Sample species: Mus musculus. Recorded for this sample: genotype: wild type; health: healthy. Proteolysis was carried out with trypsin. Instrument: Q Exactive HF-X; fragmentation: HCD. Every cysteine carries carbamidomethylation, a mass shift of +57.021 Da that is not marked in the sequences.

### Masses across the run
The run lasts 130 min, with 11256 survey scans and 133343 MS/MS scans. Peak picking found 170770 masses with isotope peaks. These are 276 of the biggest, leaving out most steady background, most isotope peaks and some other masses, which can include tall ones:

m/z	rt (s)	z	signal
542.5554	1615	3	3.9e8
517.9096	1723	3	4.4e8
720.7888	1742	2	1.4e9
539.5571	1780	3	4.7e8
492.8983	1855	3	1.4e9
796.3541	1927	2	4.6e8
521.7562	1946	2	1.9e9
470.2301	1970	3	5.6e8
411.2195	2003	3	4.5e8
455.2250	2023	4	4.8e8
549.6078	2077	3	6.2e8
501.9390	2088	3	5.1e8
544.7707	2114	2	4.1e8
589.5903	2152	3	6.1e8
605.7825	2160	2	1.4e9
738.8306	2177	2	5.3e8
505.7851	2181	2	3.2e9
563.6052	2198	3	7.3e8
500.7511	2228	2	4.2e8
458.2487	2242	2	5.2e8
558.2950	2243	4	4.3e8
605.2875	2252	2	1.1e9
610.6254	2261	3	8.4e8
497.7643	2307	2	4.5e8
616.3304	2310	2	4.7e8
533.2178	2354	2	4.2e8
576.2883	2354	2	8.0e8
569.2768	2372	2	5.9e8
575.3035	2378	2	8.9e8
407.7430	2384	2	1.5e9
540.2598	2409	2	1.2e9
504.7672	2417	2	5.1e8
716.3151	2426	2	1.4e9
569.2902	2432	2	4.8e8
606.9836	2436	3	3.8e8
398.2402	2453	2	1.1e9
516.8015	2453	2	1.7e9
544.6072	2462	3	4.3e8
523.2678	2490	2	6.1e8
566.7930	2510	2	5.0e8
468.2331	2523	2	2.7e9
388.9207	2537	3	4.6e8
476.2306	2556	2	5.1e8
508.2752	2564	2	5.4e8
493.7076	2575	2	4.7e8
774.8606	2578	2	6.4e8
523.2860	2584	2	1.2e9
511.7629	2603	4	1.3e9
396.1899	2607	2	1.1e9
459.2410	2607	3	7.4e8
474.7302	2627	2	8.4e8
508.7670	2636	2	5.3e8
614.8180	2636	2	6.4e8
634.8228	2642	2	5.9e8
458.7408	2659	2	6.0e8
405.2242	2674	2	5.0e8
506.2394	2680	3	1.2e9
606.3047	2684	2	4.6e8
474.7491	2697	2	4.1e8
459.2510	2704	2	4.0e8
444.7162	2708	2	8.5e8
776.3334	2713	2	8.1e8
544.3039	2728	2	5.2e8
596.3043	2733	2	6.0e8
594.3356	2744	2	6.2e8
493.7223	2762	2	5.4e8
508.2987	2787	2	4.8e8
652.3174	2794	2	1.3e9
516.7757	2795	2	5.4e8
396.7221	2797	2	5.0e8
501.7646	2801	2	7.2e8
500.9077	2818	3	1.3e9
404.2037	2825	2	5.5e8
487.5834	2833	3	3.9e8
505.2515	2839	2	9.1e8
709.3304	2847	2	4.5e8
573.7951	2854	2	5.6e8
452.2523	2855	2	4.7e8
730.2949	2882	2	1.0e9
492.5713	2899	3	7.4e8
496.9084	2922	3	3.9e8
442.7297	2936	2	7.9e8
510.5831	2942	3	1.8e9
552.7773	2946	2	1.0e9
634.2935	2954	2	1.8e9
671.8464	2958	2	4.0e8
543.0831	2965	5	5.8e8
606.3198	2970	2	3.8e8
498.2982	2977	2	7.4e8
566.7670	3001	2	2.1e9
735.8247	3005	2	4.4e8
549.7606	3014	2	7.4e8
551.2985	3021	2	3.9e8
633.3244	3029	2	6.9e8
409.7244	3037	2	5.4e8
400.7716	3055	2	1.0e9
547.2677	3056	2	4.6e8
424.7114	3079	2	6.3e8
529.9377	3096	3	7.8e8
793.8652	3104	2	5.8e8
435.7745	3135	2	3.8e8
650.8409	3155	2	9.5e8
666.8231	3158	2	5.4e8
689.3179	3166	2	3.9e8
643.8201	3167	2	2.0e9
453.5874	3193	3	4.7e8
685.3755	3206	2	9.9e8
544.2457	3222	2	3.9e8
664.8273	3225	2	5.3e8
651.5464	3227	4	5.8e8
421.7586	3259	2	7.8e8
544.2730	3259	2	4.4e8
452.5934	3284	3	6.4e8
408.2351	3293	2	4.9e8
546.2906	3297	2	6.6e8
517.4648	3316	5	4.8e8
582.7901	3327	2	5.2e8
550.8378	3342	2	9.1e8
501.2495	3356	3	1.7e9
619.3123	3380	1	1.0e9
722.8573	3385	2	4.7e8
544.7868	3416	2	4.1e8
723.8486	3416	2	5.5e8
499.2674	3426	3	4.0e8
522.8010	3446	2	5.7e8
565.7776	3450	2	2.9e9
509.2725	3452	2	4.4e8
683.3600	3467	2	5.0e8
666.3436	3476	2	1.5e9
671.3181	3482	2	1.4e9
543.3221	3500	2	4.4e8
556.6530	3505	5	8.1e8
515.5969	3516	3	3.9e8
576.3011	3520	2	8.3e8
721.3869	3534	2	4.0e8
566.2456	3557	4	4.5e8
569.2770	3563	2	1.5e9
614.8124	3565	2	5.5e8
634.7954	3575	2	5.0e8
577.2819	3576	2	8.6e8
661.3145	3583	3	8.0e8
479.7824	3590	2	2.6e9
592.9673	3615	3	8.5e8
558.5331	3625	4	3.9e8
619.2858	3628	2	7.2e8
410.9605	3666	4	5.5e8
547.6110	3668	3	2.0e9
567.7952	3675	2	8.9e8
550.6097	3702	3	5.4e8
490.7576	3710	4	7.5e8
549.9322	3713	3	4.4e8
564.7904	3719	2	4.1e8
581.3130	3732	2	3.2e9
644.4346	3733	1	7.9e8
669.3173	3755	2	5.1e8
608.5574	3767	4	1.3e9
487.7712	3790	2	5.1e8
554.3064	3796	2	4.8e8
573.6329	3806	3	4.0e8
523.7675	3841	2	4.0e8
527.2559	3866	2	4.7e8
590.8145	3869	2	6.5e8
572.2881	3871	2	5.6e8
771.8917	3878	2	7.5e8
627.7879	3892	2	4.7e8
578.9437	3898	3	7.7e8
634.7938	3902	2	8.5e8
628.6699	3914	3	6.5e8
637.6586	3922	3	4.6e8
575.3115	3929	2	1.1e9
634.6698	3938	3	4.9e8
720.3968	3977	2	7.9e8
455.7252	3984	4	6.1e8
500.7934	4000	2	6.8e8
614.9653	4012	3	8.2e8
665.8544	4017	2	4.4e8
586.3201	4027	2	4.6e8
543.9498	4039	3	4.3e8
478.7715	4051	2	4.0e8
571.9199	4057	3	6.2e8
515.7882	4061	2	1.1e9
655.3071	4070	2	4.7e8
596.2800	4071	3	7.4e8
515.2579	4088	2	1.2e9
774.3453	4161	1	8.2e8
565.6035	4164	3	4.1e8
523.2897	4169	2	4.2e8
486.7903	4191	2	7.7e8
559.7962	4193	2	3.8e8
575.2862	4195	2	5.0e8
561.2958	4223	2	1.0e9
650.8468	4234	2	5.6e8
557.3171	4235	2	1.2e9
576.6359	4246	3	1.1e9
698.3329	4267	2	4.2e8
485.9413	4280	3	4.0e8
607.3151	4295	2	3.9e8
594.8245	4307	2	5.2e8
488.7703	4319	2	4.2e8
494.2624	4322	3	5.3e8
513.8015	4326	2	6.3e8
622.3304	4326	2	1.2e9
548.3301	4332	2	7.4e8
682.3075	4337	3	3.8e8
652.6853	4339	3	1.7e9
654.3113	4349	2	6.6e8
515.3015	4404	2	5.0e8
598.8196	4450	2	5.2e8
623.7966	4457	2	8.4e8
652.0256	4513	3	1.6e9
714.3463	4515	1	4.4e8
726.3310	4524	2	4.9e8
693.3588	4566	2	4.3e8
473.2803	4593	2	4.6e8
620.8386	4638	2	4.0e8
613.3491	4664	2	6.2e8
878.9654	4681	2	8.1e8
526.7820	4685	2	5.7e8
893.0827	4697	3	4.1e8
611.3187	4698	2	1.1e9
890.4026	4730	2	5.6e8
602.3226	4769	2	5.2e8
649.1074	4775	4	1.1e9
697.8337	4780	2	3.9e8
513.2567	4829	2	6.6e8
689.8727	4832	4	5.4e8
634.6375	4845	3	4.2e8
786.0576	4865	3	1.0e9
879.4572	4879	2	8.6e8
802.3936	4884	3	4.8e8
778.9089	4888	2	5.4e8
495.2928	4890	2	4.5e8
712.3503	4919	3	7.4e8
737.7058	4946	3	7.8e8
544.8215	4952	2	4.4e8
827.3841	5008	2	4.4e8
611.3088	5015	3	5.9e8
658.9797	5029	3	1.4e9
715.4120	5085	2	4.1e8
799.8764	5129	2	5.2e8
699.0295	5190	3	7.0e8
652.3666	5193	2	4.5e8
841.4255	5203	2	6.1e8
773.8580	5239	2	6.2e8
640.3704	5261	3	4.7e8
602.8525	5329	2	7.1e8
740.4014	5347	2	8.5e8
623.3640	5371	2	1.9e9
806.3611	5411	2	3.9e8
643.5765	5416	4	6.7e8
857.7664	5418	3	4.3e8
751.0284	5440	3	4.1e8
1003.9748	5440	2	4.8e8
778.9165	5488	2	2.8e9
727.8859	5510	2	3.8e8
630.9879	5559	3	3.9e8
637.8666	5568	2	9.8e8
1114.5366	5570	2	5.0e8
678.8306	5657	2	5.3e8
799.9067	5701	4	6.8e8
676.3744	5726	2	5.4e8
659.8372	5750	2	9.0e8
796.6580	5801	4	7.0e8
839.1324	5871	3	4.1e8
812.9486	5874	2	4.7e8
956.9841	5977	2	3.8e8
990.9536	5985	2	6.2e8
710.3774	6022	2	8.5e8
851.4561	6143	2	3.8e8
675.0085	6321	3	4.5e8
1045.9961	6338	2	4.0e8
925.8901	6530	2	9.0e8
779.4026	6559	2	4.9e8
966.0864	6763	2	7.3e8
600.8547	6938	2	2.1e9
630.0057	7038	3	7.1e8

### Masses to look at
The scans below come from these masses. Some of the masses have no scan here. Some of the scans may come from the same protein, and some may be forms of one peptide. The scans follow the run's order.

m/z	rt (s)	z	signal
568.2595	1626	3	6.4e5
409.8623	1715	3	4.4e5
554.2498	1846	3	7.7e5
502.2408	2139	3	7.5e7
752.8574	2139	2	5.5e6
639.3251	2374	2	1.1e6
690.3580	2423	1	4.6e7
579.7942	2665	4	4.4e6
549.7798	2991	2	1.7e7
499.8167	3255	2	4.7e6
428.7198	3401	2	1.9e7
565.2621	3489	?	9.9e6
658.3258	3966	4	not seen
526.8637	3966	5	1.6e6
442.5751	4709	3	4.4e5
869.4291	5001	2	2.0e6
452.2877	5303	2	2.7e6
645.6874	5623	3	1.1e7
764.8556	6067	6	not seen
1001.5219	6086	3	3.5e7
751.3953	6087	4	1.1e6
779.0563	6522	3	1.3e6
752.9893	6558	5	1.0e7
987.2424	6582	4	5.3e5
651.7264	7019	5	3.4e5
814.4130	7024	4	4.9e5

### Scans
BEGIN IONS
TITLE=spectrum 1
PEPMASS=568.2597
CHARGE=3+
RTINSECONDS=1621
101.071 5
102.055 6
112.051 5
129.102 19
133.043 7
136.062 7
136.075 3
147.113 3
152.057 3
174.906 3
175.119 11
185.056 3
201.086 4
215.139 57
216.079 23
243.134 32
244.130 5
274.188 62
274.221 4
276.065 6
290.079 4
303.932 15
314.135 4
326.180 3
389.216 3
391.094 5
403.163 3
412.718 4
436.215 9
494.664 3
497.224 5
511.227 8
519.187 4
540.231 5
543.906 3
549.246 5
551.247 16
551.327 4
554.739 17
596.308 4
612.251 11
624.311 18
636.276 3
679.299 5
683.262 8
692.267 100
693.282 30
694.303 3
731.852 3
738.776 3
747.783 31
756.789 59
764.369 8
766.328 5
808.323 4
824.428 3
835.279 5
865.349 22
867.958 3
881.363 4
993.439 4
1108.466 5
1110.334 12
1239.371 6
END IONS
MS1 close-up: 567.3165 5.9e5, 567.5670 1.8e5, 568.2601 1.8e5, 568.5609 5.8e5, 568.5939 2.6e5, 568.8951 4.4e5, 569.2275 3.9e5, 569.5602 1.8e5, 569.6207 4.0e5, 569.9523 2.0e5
Peptide call: TGSHQIPTDSQDSSSR, probability 90%
From: A-kinase anchor protein 10, mitochondrial (Akap10, O88845)
Peaks accounted for: 101.071 is immonium Q, 175.119 is y1, 436.215 is y4, 511.227 is b5, 540.231 is y10++, 551.247 is y5, 624.311 is b6, 679.299 is y6, 766.328 is y7, 881.363 is y8

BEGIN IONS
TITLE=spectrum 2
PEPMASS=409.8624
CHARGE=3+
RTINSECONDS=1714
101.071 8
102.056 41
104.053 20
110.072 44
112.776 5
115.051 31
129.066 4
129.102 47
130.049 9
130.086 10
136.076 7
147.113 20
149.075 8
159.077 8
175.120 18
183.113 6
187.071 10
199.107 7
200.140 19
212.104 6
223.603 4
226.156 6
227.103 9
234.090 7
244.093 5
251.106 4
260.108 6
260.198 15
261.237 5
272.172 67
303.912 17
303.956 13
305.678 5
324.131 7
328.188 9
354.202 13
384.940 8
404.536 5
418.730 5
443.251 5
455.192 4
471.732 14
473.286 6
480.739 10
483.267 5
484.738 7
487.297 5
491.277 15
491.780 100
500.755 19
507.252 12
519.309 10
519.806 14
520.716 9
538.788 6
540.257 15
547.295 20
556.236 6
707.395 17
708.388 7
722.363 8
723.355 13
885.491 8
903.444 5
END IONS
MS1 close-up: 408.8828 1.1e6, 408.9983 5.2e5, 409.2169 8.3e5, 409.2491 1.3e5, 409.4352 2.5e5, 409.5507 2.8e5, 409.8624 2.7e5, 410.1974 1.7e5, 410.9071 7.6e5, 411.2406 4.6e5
Peptide call: MQCTPHQGLR, probability 98%
From: RNA-binding protein 33 (Rbm33, Q9CXK9)
Peaks accounted for: 101.071 is immonium Q, 104.053 is immonium M, 110.072 is immonium H, 175.120 is y1, 260.108 is b2, 305.678 is y5++, 354.202 is y6++, 473.286 is y4, 484.738 is y8++, 540.257 is y9-NH3++, 707.395 is y6

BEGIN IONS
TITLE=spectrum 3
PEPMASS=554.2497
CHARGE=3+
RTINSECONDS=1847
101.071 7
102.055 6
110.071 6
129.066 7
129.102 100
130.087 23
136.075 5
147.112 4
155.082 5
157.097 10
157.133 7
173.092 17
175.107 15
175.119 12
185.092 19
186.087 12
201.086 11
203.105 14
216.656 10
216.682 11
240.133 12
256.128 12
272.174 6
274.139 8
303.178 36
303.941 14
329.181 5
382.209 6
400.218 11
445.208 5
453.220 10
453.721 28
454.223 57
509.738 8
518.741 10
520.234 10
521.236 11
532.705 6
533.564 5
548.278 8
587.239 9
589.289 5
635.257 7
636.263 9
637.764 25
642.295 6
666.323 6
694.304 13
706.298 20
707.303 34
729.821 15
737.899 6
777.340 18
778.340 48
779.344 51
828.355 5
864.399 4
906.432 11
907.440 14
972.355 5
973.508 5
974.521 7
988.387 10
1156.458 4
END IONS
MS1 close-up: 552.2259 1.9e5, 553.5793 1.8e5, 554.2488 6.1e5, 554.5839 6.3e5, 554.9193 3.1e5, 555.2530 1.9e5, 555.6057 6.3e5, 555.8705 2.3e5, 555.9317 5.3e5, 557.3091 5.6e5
Peptide call: TTALTNACADHSDQR, probability 99%
From: Proprotein convertase subtilisin/kexin type 6 (Pcsk6, F6XJP7)
Peaks accounted for: 101.071 is immonium Q, 110.071 is immonium H, 175.107 is a2, 175.119 is y1, 185.092 is b2-H2O, 203.105 is b2, 256.128 is b3-H2O, 274.139 is b3, 303.178 is y2, 329.181 is int LTN, 400.218 is int ALTN, 587.239 is y10++, 637.764 is y11++, 642.295 is y5, 694.304 is y12++, 729.821 is y13++, 828.355 is y7, 988.387 is y8, 1156.458 is y10-NH3

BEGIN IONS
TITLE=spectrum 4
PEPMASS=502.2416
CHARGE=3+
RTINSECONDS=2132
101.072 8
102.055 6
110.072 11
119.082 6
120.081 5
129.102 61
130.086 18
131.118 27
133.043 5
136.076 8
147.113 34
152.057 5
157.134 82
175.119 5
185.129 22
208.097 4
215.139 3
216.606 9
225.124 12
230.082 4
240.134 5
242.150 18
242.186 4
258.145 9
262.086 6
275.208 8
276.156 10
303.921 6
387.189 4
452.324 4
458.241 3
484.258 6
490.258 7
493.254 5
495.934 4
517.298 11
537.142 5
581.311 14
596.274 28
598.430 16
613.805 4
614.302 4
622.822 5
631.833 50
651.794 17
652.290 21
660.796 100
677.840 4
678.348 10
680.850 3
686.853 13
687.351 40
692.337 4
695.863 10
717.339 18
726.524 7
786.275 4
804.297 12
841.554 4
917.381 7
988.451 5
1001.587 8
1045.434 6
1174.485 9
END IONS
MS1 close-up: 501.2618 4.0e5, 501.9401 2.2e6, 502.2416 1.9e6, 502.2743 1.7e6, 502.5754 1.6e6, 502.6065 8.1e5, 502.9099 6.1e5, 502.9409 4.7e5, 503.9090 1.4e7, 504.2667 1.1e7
Peptide call: ALENCREDLQEK, probability 99%
From: Carbonyl reductase [NADPH] 3 (Cbr3, Q8K354)
Peaks accounted for: 101.072 is immonium Q, 102.055 is immonium E, 129.102 is y1-H2O, 130.086 is y1-NH3, 133.043 is immonium C(cam), 147.113 is y1, 157.134 is a2, 185.129 is b2, 242.150 is int LQ, 258.145 is y2-H2O, 276.156 is y2, 387.189 is y3-NH3, 517.298 is y4, 596.274 is y9++, 651.794 is y10-H2O++, 652.290 is y10-H2O++ M+1, 660.796 is y10++, 717.339 is y11++

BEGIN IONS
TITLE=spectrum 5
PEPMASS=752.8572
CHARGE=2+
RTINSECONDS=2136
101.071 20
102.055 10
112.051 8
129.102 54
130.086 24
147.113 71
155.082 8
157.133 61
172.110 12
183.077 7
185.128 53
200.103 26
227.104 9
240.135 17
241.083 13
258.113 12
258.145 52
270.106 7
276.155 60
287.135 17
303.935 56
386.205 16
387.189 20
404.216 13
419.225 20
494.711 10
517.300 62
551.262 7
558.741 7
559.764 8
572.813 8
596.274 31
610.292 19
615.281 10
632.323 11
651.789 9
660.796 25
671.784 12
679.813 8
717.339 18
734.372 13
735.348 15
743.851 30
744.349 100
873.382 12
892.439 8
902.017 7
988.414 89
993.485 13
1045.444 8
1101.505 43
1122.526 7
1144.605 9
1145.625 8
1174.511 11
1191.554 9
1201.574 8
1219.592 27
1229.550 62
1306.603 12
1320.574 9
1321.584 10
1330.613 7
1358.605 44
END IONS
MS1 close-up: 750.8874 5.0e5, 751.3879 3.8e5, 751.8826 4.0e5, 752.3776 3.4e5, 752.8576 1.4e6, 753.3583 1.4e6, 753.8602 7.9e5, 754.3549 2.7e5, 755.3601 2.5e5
Same neutral mass as scan 4, at another charge and at about the same time. Recurring here: scan 4's b2, y1, y2, y4, y9++, y10++ and y11++.
Peptide call: ALENCREDLQEK, probability 99%
From: Carbonyl reductase [NADPH] 3 (Cbr3, Q8K354)
Peaks accounted for: 101.071 is immonium Q, 102.055 is immonium E, 129.102 is y1-H2O, 130.086 is y1-NH3, 147.113 is y1, 157.133 is a2, 185.128 is b2, 258.145 is y2-H2O, 276.155 is y2, 386.205 is y3-H2O, 387.189 is y3-NH3, 404.216 is y3, 494.711 is b8++, 517.300 is y4, 551.262 is b9++, 596.274 is y9++, 615.281 is b10++, 632.323 is y5, 651.789 is y10-H2O++, 660.796 is y10++, 679.813 is b11++, 717.339 is y11++, 743.851 is precursor-H2O++, 744.349 is b6, 873.382 is b7, 988.414 is b8, 1101.505 is b9, 1174.511 is y9-NH3, 1191.554 is y9, 1229.550 is b10, 1320.574 is y10, 1321.584 is y10 M+1, 1330.613 is a11, 1358.605 is b11
Likely co-fragmented peptide: QASPETSASLDGSQK [z=2] - 200.103 is b2, 287.135 is b3, 419.225 is y4, 734.372 is y7, 892.439 is y9, 993.485 is y10, 1122.526 is y11

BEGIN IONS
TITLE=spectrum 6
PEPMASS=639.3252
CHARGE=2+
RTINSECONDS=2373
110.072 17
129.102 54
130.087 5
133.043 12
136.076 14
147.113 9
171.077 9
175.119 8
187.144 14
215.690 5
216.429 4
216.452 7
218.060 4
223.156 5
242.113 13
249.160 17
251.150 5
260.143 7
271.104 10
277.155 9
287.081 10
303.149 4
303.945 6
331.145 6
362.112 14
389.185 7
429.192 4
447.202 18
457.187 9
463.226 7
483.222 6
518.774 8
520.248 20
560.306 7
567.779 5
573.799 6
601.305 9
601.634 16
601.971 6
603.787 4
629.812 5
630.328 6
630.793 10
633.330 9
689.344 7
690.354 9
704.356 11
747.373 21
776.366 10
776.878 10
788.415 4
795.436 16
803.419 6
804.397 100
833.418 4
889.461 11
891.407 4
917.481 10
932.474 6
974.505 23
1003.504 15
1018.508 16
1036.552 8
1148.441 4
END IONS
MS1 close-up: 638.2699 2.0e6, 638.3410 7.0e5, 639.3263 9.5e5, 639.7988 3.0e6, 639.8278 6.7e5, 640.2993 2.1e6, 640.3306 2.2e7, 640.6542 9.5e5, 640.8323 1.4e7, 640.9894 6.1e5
Peptide call: MKETVEGLQDK, probability 90%
From: CAP-Gly domain-containing linker protein 2 (Clip2, Q9Z0H8)
Peaks accounted for: 129.102 is y1-H2O, 130.087 is y1-NH3, 147.113 is y1, 260.143 is b2, 389.185 is b3, 560.306 is y5, 573.799 is y10++, 630.328 is precursor-H2O++, 689.344 is y6, 788.415 is y7, 889.461 is y8, 1018.508 is y9
Likely co-fragmented peptide: GSCGIGGGIGGGSSR [z=2] - 175.119 is y1, 362.112 is b4, 463.226 is y5, 520.248 is y6, 633.330 is y7, 690.354 is y8, 747.373 is y9, 804.397 is y10, 917.481 is y11, 974.505 is y12

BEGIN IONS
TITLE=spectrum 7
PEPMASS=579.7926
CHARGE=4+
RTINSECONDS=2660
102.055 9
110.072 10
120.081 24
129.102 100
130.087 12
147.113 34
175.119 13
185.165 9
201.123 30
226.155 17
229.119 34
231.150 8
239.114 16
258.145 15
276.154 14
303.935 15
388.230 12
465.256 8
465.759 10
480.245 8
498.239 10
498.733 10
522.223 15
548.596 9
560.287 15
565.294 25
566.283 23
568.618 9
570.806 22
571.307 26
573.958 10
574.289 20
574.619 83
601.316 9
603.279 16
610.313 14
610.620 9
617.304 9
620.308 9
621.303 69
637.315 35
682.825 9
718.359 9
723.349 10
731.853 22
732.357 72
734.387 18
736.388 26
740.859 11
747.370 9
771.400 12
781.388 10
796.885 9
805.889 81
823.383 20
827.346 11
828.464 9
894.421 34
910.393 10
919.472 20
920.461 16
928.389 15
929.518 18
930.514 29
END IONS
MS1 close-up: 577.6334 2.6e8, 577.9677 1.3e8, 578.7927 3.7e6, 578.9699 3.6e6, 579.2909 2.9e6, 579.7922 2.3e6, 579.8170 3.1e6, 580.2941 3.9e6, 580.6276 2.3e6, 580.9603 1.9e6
Peptide call: HSSPVGRPSVGSASSSVVASTSGSK as its M+1 isotope, probability 35%; something unlisted, probability 65%
From: CAP-Gly domain-containing linker protein 2 (Clip2, Q9Z0H8), if the peptide is right
Peaks accounted for: 110.072 is immonium H, 129.102 is y1-H2O, 130.087 is y1-NH3, 147.113 is y1, 258.145 is int VAS, 560.287 is b18+++, 566.283 is y6, 601.316 is b13-H2O++, 610.313 is b13++, 637.315 is y7, 731.853 is b16-H2O++, 732.357 is b16-NH3++, 736.388 is y8, 740.859 is b16++, 781.388 is b17-H2O++

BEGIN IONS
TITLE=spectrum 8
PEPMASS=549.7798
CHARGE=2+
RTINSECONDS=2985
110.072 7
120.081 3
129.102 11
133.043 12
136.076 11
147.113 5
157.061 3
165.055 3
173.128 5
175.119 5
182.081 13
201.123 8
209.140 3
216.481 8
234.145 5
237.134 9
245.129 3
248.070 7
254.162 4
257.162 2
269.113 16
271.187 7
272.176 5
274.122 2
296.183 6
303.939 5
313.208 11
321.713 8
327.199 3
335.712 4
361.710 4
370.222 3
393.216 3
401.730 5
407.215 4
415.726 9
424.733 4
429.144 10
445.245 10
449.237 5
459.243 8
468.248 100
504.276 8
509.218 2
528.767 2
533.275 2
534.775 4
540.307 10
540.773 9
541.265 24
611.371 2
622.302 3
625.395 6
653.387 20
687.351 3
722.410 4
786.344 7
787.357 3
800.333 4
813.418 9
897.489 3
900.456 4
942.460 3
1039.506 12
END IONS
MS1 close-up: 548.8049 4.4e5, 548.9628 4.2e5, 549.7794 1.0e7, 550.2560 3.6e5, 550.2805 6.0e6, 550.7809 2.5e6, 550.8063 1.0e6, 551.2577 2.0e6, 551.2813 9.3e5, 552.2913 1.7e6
Peptide call: RRPFICSY, probability 99%
From: Bone marrow proteoglycan (Prg2, Q61878)
Peaks accounted for: 120.081 is immonium F, 133.043 is immonium C(cam), 136.076 is immonium Y, 182.081 is y1, 269.113 is y2, 296.183 is b2-NH3, 313.208 is b2, 327.199 is b5-NH3++, 335.712 is b5++, 407.215 is b6-NH3++, 415.726 is b6++, 429.144 is y3, 459.243 is b7++, 540.307 is b4-NH3, 540.773 is precursor-H2O++, 541.265 is precursor-NH3++, 653.387 is b5-NH3, 786.344 is y6, 813.418 is b6-NH3, 900.456 is b7-NH3, 942.460 is y7

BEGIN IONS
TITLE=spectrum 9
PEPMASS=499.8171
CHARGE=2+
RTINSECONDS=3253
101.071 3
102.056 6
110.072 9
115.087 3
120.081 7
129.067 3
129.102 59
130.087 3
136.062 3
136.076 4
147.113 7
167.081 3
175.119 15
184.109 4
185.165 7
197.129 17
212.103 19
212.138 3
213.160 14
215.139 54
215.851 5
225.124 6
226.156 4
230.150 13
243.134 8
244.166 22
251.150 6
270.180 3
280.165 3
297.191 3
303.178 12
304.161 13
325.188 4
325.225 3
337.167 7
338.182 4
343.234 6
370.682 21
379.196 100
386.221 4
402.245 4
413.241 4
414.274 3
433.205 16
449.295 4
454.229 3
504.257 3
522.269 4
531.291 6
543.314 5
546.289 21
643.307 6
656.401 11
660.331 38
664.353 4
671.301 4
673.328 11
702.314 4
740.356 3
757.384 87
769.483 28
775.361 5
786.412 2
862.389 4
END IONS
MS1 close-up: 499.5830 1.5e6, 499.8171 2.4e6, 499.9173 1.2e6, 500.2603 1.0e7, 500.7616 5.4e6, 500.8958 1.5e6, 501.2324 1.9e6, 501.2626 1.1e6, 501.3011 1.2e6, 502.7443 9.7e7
Peptide call: TKLIEGLPK, probability 90%
From: Large ribosomal subunit protein mL37 (Mrpl37, Q921S7)
Peaks accounted for: 102.056 is immonium E, 129.102 is y1-H2O, 130.087 is y1-NH3, 147.113 is y1, 212.138 is b2-H2O, 226.156 is y2-H2O, 230.150 is b2, 244.166 is y2, 325.225 is b3-H2O, 343.234 is b3, 414.274 is y4, 449.295 is y8++, 543.314 is y5, 656.401 is y6, 769.483 is y7
Likely co-fragmented peptide: LHSPSLSDEENLR [z=3] - 175.119 is y1, 251.150 is b2, 338.182 is b3, 402.245 is y3, 522.269 is b5, 531.291 is y4, 660.331 is y5, 775.361 is y6, 862.389 is y7

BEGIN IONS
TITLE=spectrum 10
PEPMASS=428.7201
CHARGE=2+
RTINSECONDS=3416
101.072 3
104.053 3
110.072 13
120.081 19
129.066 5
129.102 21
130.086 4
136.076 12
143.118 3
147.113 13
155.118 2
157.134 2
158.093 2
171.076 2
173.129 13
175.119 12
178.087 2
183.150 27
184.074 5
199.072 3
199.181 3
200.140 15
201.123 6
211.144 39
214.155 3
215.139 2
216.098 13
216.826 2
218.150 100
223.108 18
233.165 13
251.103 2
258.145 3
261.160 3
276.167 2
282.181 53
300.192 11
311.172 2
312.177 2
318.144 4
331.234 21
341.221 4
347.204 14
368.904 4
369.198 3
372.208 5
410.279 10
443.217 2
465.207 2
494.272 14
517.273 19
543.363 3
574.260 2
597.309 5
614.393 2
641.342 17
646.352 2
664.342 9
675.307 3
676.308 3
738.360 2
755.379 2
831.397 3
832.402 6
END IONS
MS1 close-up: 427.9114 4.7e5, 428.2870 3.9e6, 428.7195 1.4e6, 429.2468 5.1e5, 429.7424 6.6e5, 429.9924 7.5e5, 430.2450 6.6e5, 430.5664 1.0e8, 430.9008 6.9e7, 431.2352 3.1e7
Peptide call: TNFFATR, probability 99%
From: Carbonyl reductase [NADPH] 3 (Cbr3, Q8K354)
Peaks accounted for: 120.081 is immonium F, 158.093 is y1-NH3, 175.119 is y1, 199.072 is b2-NH3, 216.098 is b2, 276.167 is y2, 347.204 is y3, 494.272 is y4, 641.342 is y5, 738.360 is y6-NH3, 755.379 is y6
Likely co-fragmented peptide: SYTVGVTMMHR [z=3] - 251.103 is b2, 312.177 is y2, 443.217 is y3, 574.260 is y4, 675.307 is y5, 831.397 is y7

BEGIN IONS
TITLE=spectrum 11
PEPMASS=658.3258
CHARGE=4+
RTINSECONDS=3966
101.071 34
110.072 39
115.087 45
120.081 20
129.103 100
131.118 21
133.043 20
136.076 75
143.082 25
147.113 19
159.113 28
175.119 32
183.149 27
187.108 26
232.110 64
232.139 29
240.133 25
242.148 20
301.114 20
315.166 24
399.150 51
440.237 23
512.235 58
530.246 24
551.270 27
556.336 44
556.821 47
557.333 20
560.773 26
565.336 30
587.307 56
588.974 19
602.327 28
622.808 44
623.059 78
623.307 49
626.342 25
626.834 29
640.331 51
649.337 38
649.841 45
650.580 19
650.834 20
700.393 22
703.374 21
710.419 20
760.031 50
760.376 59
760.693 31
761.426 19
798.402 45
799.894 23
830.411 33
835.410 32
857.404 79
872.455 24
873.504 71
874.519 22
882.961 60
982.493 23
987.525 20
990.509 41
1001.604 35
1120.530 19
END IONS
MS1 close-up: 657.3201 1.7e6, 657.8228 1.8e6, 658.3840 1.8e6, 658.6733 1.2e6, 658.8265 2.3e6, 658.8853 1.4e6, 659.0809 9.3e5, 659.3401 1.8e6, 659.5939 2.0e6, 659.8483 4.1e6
Peptide call: AAPIHEQTLYKEEPCYIFHQR, probability 99%
From: Large ribosomal subunit protein mL37 (Mrpl37, Q921S7)
Peaks accounted for: 101.071 is immonium Q, 110.072 is immonium H, 115.087 is a2, 120.081 is immonium F, 133.043 is immonium C(cam), 136.076 is immonium Y, 143.082 is b2, 175.119 is y1, 240.133 is b3, 440.237 is y3, 560.773 is y8++, 587.307 is y4, 622.808 is y19++++, 623.059 is y19++++ M+1, 623.307 is y19++++ M+2, 626.834 is b11++, 700.393 is y5, 760.031 is y17+++, 830.411 is b8-H2O, 1120.530 is y8

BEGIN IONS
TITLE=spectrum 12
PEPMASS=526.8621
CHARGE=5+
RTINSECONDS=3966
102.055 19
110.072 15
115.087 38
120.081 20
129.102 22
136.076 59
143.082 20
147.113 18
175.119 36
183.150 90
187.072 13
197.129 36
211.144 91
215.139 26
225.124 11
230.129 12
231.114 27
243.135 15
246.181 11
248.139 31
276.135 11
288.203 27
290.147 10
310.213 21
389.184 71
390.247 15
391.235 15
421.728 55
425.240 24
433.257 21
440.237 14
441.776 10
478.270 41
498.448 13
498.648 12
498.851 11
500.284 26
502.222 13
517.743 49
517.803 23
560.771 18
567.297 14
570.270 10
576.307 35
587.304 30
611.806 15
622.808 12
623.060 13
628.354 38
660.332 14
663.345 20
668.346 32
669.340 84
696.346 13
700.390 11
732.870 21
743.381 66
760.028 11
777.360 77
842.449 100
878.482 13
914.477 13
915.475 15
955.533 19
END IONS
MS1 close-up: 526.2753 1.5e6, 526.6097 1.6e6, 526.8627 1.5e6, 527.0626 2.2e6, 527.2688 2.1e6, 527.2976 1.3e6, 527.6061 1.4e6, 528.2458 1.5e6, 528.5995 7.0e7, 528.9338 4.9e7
The same neutral mass as scan 11, in a different charge state and at about the same time. Recurring here: scan 11's b2, y1, y3, y4, y5, y8++ and y17+++.
Peptide call: AAPIHEQTLYKEEPCYIFHQR, probability 90%
From: Large ribosomal subunit protein mL37 (Mrpl37, Q921S7)
Peaks accounted for: 102.055 is immonium E, 110.072 is immonium H, 115.087 is a2, 120.081 is immonium F, 136.076 is immonium Y, 143.082 is b2, 175.119 is y1, 440.237 is y3, 498.448 is y19^5, 498.648 is y19^5 M+1, 498.851 is y19^5 M+2, 560.771 is y8++, 587.304 is y4, 700.390 is y5, 760.028 is y17+++
Likely co-fragmented peptide: RLYPPSAEYPDLR [z=3] - 288.203 is y2, 433.257 is b3, 500.284 is y4, 663.345 is y5, 914.477 is b8

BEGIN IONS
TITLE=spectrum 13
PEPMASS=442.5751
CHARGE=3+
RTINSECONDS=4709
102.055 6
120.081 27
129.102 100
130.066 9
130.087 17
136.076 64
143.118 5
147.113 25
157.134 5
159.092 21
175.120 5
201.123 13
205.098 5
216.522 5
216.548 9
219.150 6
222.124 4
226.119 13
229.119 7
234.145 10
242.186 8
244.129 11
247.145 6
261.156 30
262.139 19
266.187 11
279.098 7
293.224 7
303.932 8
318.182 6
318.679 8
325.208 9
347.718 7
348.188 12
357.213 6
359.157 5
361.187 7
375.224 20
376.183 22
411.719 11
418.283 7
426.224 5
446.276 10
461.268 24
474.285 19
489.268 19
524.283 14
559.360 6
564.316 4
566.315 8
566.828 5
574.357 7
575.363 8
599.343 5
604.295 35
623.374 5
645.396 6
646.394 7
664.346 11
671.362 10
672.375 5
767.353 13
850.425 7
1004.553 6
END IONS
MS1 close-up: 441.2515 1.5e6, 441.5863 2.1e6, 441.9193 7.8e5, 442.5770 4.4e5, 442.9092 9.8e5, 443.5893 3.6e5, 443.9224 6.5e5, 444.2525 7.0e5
Peptide call: LKFGIYDIDNK, probability 99%
From: Copine-3 (Cpne3, Q8BT60)
Peaks accounted for: 120.081 is immonium F, 129.102 is y1-H2O, 130.087 is y1-NH3, 136.076 is immonium Y, 147.113 is y1, 242.186 is b2, 244.129 is y2-NH3, 261.156 is y2, 318.182 is int FGI, 359.157 is y3-NH3, 376.183 is y3, 418.283 is a4, 446.276 is b4, 489.268 is y4, 524.283 is b9-H2O++, 559.360 is b5, 604.295 is y5, 767.353 is y6

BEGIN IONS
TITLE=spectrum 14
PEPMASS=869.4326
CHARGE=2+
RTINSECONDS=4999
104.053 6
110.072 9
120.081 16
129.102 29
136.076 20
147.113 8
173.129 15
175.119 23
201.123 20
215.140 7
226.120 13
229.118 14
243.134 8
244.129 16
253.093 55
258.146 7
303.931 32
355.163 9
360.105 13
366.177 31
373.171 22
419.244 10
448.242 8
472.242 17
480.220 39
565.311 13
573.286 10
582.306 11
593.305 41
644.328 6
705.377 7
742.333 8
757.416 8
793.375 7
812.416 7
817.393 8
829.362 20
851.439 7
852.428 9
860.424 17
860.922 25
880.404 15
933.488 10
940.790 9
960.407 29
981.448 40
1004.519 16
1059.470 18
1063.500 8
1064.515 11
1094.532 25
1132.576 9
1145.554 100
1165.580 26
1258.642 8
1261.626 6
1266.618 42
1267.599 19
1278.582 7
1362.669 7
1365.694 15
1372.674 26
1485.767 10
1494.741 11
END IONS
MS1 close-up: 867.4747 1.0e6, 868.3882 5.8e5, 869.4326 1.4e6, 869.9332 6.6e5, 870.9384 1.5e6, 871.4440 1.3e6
Peptide call: DKEVTALTSQMDMLR, probability 99%
From: CAP-Gly domain-containing linker protein 2 (Clip2, Q9Z0H8)
Peaks accounted for: 104.053 is immonium M, 175.119 is y1, 226.120 is b2-H2O, 244.129 is b2, 355.163 is b3-H2O, 373.171 is b3, 419.244 is y3, 472.242 is b4, 573.286 is b5, 644.328 is b6, 757.416 is b7, 793.375 is y6, 860.424 is precursor-H2O++, 860.922 is precursor-NH3++, 880.404 is y7, 981.448 is y8, 1094.532 is y9, 1165.580 is y10, 1266.618 is y11, 1365.694 is y12, 1494.741 is y13

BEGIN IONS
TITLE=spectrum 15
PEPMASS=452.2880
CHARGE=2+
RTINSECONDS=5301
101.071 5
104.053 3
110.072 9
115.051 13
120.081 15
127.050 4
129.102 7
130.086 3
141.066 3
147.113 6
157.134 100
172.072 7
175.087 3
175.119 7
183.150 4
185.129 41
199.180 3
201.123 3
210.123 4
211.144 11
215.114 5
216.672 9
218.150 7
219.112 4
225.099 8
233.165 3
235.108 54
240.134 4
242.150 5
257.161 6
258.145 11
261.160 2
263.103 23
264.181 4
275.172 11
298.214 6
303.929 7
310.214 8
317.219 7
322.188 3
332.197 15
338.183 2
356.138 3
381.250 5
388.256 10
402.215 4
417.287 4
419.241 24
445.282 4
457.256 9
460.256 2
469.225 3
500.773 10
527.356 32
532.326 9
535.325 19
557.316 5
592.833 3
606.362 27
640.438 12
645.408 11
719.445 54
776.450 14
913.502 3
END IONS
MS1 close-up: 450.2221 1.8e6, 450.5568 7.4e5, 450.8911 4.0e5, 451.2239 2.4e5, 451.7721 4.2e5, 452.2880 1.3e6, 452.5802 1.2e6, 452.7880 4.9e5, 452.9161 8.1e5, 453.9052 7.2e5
Peptide call: AILAFLQK, probability 99%
From: Platelet-activating factor acetylhydrolase 2, cytoplasmic (Pafah2, Q8VDG7)
Peaks accounted for: 101.071 is immonium Q, 120.081 is immonium F, 129.102 is y1-H2O, 130.086 is y1-NH3, 147.113 is y1, 157.134 is a2, 185.129 is b2, 219.112 is int AF, 233.165 is int FL-CO, 242.150 is int LQ, 257.161 is y2-H2O, 258.145 is y2-NH3, 261.160 is int FL, 275.172 is y2, 298.214 is b3, 332.197 is int LAF, 388.256 is y3, 445.282 is int ILAF, 460.256 is int AFLQ, 535.325 is y4, 606.362 is y5, 719.445 is y6
Likely co-fragmented peptide: GGGAISHMLLPFR [z=3] - 115.051 is b2, 172.072 is b3, 175.119 is y1, 322.188 is y2, 419.241 is y3, 532.326 is y4, 645.408 is y5, 776.450 is y6

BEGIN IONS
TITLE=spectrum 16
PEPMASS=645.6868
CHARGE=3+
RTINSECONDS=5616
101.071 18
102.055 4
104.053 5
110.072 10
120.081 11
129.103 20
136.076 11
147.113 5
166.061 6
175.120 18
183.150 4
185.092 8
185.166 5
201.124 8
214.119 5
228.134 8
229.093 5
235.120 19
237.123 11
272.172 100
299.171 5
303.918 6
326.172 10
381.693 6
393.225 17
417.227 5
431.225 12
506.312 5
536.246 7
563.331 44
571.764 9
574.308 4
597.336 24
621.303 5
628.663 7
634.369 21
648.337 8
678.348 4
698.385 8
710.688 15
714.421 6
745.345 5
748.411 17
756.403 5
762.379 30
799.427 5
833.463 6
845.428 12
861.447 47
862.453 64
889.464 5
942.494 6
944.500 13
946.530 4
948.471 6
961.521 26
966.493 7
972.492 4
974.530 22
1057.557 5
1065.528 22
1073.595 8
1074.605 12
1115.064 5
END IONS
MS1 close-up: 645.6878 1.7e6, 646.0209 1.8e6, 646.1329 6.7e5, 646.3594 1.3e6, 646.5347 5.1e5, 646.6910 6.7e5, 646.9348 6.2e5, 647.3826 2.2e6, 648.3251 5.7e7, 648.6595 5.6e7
Peptide call: KEYGGLNVLVNNAGIAFR, probability 99%
From: Carbonyl reductase [NADPH] 3 (Cbr3, Q8K354)
Peaks accounted for: 102.055 is immonium E, 120.081 is immonium F, 136.076 is immonium Y, 175.120 is y1, 214.119 is int NV, 228.134 is int LN, 229.093 is int NN, 381.693 is b7++, 393.225 is y3, 431.225 is b8++, 506.312 is y4, 563.331 is y5, 634.369 is y6, 648.337 is b6, 678.348 is b13-NH3++, 745.345 is b7-NH3, 748.411 is y7, 762.379 is b7, 845.428 is y8-NH3, 861.447 is b8, 862.453 is y8, 944.500 is y9-NH3, 946.530 is a9, 961.521 is y9, 974.530 is b9, 1073.595 is b10, 1074.605 is y10

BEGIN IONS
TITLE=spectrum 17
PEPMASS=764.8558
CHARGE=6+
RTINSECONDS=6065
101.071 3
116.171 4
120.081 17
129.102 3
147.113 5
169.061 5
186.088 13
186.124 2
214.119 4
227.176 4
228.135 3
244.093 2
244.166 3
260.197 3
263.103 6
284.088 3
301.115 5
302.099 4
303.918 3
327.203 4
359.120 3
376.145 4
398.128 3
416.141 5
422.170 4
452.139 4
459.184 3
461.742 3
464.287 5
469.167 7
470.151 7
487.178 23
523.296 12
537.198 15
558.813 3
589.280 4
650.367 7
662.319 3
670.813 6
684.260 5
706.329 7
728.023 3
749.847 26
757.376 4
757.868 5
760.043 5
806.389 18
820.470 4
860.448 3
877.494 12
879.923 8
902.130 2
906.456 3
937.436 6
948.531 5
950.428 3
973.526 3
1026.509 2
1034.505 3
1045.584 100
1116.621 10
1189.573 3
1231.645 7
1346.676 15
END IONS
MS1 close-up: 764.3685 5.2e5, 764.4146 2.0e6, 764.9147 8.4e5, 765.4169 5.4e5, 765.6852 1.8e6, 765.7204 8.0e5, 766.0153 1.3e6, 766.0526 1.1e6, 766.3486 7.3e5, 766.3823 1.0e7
Peptide call: none found

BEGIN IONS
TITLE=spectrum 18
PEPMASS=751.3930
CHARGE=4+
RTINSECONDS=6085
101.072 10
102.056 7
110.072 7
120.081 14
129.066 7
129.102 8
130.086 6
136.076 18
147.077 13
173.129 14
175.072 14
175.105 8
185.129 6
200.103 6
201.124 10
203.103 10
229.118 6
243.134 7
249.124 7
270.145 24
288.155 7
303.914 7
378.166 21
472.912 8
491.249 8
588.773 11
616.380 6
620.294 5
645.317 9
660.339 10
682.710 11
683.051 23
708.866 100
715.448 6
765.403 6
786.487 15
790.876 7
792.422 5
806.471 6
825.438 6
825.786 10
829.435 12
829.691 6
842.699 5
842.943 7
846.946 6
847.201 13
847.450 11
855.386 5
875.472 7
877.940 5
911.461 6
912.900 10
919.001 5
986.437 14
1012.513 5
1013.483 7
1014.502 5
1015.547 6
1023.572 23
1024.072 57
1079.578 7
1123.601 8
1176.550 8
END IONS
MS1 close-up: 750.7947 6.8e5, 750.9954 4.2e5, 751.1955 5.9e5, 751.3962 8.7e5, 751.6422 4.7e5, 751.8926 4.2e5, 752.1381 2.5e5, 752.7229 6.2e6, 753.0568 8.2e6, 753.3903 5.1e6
Peptide call: TVEEGAETPVYLALLPPDATEPHGQLVR, probability 90%
From: Carbonyl reductase [NADPH] 3 (Cbr3, Q8K354)
Peaks accounted for: 101.072 is immonium Q, 102.056 is immonium E, 110.072 is immonium H, 136.076 is immonium Y, 173.129 is a2, 201.124 is b2, 472.912 is y13+++, 660.339 is y12++, 708.866 is y13++, 765.403 is y14++, 806.471 is y7, 1013.483 is b10, 1176.550 is b11

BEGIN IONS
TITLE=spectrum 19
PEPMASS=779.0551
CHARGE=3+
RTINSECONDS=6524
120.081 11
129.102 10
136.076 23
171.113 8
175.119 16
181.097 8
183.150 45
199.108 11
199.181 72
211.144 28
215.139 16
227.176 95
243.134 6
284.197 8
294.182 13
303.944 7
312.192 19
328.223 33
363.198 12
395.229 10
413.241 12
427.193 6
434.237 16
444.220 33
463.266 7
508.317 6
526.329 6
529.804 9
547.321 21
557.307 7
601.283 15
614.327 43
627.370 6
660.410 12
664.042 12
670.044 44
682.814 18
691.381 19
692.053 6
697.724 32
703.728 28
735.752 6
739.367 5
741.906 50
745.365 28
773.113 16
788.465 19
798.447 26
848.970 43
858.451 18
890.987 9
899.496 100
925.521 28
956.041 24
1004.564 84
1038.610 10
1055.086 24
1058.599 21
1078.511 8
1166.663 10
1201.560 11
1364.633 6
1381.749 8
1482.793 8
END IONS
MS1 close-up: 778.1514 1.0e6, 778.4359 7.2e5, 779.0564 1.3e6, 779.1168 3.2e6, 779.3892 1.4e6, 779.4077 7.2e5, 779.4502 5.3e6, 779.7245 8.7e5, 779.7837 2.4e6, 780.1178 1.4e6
Peptide call: ASFNNPDRAVEYLLMGIPGDR, probability 90%
From: UV excision repair protein RAD23 homolog B (Rad23b, P54728)
Peaks accounted for: 120.081 is immonium F, 136.076 is immonium Y, 175.119 is y1, 427.193 is y4-NH3, 444.220 is y4, 557.307 is y5, 601.283 is b11++, 614.327 is y6, 682.814 is b12++, 739.367 is b13++, 745.365 is y7, 858.451 is y8, 1201.560 is b11, 1364.633 is b12
Likely co-fragmented peptide: LLTPITTLTSQQIHQILASTR [z=3] - 227.176 is b2, 328.223 is b3, 363.198 is y3, 434.237 is y4, 547.321 is y5, 788.465 is y7, 925.521 is y8, 1038.610 is y9, 1166.663 is y10, 1381.749 is y12

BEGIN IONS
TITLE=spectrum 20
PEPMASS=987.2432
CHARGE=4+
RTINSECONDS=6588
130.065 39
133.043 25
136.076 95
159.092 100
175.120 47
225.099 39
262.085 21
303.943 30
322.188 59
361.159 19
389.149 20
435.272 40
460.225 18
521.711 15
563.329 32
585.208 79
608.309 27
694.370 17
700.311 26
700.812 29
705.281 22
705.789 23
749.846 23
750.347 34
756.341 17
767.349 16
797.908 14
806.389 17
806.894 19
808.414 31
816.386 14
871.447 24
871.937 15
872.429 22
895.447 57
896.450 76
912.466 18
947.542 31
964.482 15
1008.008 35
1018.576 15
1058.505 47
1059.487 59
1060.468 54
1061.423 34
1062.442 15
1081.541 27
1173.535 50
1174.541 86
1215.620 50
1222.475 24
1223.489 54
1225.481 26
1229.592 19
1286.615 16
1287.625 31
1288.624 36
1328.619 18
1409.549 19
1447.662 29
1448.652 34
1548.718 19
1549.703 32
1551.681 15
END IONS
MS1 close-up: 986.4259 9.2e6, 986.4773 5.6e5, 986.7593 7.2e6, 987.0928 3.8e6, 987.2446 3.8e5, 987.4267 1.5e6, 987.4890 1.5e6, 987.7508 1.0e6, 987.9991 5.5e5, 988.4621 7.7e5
Peptide call: VTCVVVDISKDDPEVQFSWFVDDVEVHTAQTKPR, probability 90%
From: Igh protein (Igh, I6L985)
Peaks accounted for: 133.043 is immonium C(cam), 159.092 is immonium W, 175.120 is y1, 361.159 is b3, 460.225 is b4, 797.908 is y14++, 871.447 is y15++, 872.429 is y22+++, 964.482 is y16++, 1008.008 is y17++, 1058.505 is y27+++, 1081.541 is y18++
Likely co-fragmented peptide: SHCAEPFTEYWTCLDYSNMQLFR [z=3] - 225.099 is b2, 322.188 is y2, 435.272 is y3, 563.329 is y4, 585.208 is b5, 694.370 is y5, 808.414 is y6, 895.447 is y7, 1173.535 is y9, 1286.615 is y10

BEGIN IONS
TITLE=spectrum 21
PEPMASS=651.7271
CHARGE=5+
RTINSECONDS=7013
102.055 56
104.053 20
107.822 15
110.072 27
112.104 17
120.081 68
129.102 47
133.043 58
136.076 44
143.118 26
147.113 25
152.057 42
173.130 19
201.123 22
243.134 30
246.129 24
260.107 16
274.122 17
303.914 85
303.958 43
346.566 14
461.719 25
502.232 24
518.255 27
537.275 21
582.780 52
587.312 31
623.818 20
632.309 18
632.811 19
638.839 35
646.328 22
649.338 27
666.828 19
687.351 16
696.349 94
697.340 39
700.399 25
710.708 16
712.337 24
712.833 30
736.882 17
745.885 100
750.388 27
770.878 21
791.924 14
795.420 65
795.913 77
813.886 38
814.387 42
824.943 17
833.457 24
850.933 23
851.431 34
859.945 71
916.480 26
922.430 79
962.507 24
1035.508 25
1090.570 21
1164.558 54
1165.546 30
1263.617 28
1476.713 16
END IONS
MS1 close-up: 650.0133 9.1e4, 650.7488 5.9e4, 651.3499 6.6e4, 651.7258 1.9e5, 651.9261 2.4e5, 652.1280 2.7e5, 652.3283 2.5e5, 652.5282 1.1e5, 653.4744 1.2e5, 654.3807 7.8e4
Peptide call: SLRTEYGDLEVCIEVVDSVQEAIDHIHK, probability 99%
From: Delta-1-pyrroline-5-carboxylate synthase (Aldh18a1, Q9Z110)
Peaks accounted for: 102.055 is immonium E, 110.072 is immonium H, 129.102 is y1-H2O, 133.043 is immonium C(cam), 136.076 is immonium Y, 147.113 is y1, 173.130 is a2, 201.123 is b2, 243.134 is int LE, 246.129 is int CI-CO, 260.107 is int VC, 274.122 is int CI, 461.719 is b8++, 502.232 is int LEVC, 518.255 is b9++, 537.275 is y9-NH3++, 582.780 is b10++, 587.312 is b5, 632.309 is b11++, 632.811 is b11++ M+1, 638.839 is y11++, 649.338 is y5, 687.351 is y12-H2O++, 696.349 is y12++, 712.337 is b12++, 712.833 is b12++ M+1, 736.882 is y13-H2O++, 745.885 is y13++, 750.388 is b6, 795.420 is y14++, 833.457 is y7, 850.933 is y15-H2O++, 851.431 is y15-NH3++, 859.945 is y15++, 916.480 is y16++, 922.430 is b8, 962.507 is y8, 1035.508 is b9, 1090.570 is y9, 1164.558 is b10, 1263.617 is b11

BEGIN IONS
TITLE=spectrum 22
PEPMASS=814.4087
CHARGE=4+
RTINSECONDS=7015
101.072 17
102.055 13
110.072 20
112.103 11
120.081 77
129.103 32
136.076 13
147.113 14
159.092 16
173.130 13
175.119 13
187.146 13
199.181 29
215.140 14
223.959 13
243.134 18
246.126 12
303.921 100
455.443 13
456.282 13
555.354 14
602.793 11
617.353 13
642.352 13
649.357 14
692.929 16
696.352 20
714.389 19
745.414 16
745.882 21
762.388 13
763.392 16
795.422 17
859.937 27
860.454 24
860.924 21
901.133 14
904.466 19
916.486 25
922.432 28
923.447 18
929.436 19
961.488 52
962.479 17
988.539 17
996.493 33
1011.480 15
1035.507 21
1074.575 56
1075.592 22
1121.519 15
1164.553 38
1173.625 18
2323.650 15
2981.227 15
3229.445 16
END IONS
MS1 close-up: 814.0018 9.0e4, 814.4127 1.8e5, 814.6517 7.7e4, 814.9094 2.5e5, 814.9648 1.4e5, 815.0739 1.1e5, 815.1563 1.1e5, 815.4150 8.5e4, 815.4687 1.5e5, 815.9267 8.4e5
The same neutral mass as scan 21, at another charge and at about the same time. Shared peaks include scan 21's b9, b10, y1, y12++, y13++, y14++, y15++ and y16++.
Peptide call: SLRTEYGDLEVCIEVVDSVQEAIDHIHK, probability 90%
From: Delta-1-pyrroline-5-carboxylate synthase (Aldh18a1, Q9Z110)
Peaks accounted for: 101.072 is immonium Q, 102.055 is immonium E, 110.072 is immonium H, 129.103 is y1-H2O, 136.076 is immonium Y, 147.113 is y1, 173.130 is a2, 696.352 is y12++, 745.882 is y13++, 795.422 is y14++, 859.937 is y15++, 916.486 is y16++, 922.432 is b8, 923.447 is b16-H2O++, 996.493 is y17++, 1035.507 is b9, 1164.553 is b10

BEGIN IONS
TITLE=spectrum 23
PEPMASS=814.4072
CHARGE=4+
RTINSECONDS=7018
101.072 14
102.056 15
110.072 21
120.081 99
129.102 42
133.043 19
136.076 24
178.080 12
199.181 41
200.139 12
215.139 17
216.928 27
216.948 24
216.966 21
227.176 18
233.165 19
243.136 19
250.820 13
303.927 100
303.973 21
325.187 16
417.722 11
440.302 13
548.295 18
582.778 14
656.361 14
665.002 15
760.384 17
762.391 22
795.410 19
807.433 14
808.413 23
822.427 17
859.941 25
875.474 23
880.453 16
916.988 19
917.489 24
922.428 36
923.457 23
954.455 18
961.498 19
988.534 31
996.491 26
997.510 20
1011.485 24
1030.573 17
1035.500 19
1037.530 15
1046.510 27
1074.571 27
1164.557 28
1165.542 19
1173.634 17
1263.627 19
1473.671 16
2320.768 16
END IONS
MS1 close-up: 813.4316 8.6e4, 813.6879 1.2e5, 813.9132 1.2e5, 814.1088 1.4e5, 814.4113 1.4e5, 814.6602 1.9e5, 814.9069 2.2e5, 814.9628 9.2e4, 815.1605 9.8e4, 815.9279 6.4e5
Same neutral mass as scan 21, in a different charge state and at about the same time. The peaks in common include scan 21's b8, b9, b10, b10++, b11, y14++ and y15++.
Peptide call: SLRTEYGDLEVCIEVVDSVQEAIDHIHK, probability 60%; something unlisted, probability 40%
From: Delta-1-pyrroline-5-carboxylate synthase (Aldh18a1, Q9Z110), if the peptide is right
Peaks accounted for: 101.072 is immonium Q, 102.056 is immonium E, 110.072 is immonium H, 129.102 is y1-H2O, 133.043 is immonium C(cam), 136.076 is immonium Y, 582.778 is b10++, 795.410 is y14++, 859.941 is y15++, 922.428 is b8, 923.457 is b16-H2O++, 996.491 is y17++, 1035.500 is b9, 1037.530 is y18-NH3++, 1164.557 is b10, 1263.627 is b11

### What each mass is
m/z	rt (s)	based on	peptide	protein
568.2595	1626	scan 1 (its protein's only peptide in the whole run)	TGSHQIPTDSQDSSSR	Akap10 (rests on one peptide)
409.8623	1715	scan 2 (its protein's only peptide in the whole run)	MQCTPHQGLR	Rbm33 (rests on one peptide)
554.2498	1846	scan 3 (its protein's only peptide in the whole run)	TTALTNACADHSDQR	Pcsk6 (rests on one peptide)
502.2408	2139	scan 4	ALENCREDLQEK	Cbr3
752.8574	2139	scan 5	ALENCREDLQEK	Cbr3
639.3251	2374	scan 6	MKETVEGLQDK	Clip2
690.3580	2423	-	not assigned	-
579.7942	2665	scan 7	HSSPVGRPSVGSASSSVVASTSGSK as its M+1 isotope (only a guess)	Clip2, if the peptide is right
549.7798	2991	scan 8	RRPFICSY	Prg2
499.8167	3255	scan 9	TKLIEGLPK	Mrpl37
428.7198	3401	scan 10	TNFFATR	Cbr3
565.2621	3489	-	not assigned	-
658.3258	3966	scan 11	AAPIHEQTLYKEEPCYIFHQR	Mrpl37
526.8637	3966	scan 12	AAPIHEQTLYKEEPCYIFHQR	Mrpl37
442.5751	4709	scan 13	LKFGIYDIDNK	Cpne3
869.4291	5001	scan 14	DKEVTALTSQMDMLR	Clip2
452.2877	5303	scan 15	AILAFLQK	Pafah2
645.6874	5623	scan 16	KEYGGLNVLVNNAGIAFR	Cbr3
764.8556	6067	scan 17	not assigned	-
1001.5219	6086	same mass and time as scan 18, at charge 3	TVEEGAETPVYLALLPPDATEPHGQLVR	Cbr3
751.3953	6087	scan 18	TVEEGAETPVYLALLPPDATEPHGQLVR	Cbr3
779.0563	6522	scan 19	ASFNNPDRAVEYLLMGIPGDR	Rad23b
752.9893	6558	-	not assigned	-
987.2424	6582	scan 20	VTCVVVDISKDDPEVQFSWFVDDVEVHTAQTKPR	Igh
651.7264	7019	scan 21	SLRTEYGDLEVCIEVVDSVQEAIDHIHK	Aldh18a1
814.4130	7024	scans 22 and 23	SLRTEYGDLEVCIEVVDSVQEAIDHIHK	Aldh18a1

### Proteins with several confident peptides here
- Scans 4, 5, 10, 16 and 18: 4 peptides of Carbonyl reductase [NADPH] 3 (Cbr3, Q8K354). These scans cover residues 79-96, 113-119, 146-157 and 243-270 of its 277 residues.
- Scans 6 and 14: 2 peptides of CAP-Gly domain-containing linker protein 2 (Clip2, Q9Z0H8). These scans cover residues 822-832 and 837-851 of its 1047 residues. Scan 7 may belong here too.
- Scans 9, 11 and 12: 2 peptides of Large ribosomal subunit protein mL37 (Mrpl37, Q921S7). These scans cover residues 90-110 and 126-134 of its 423 residues.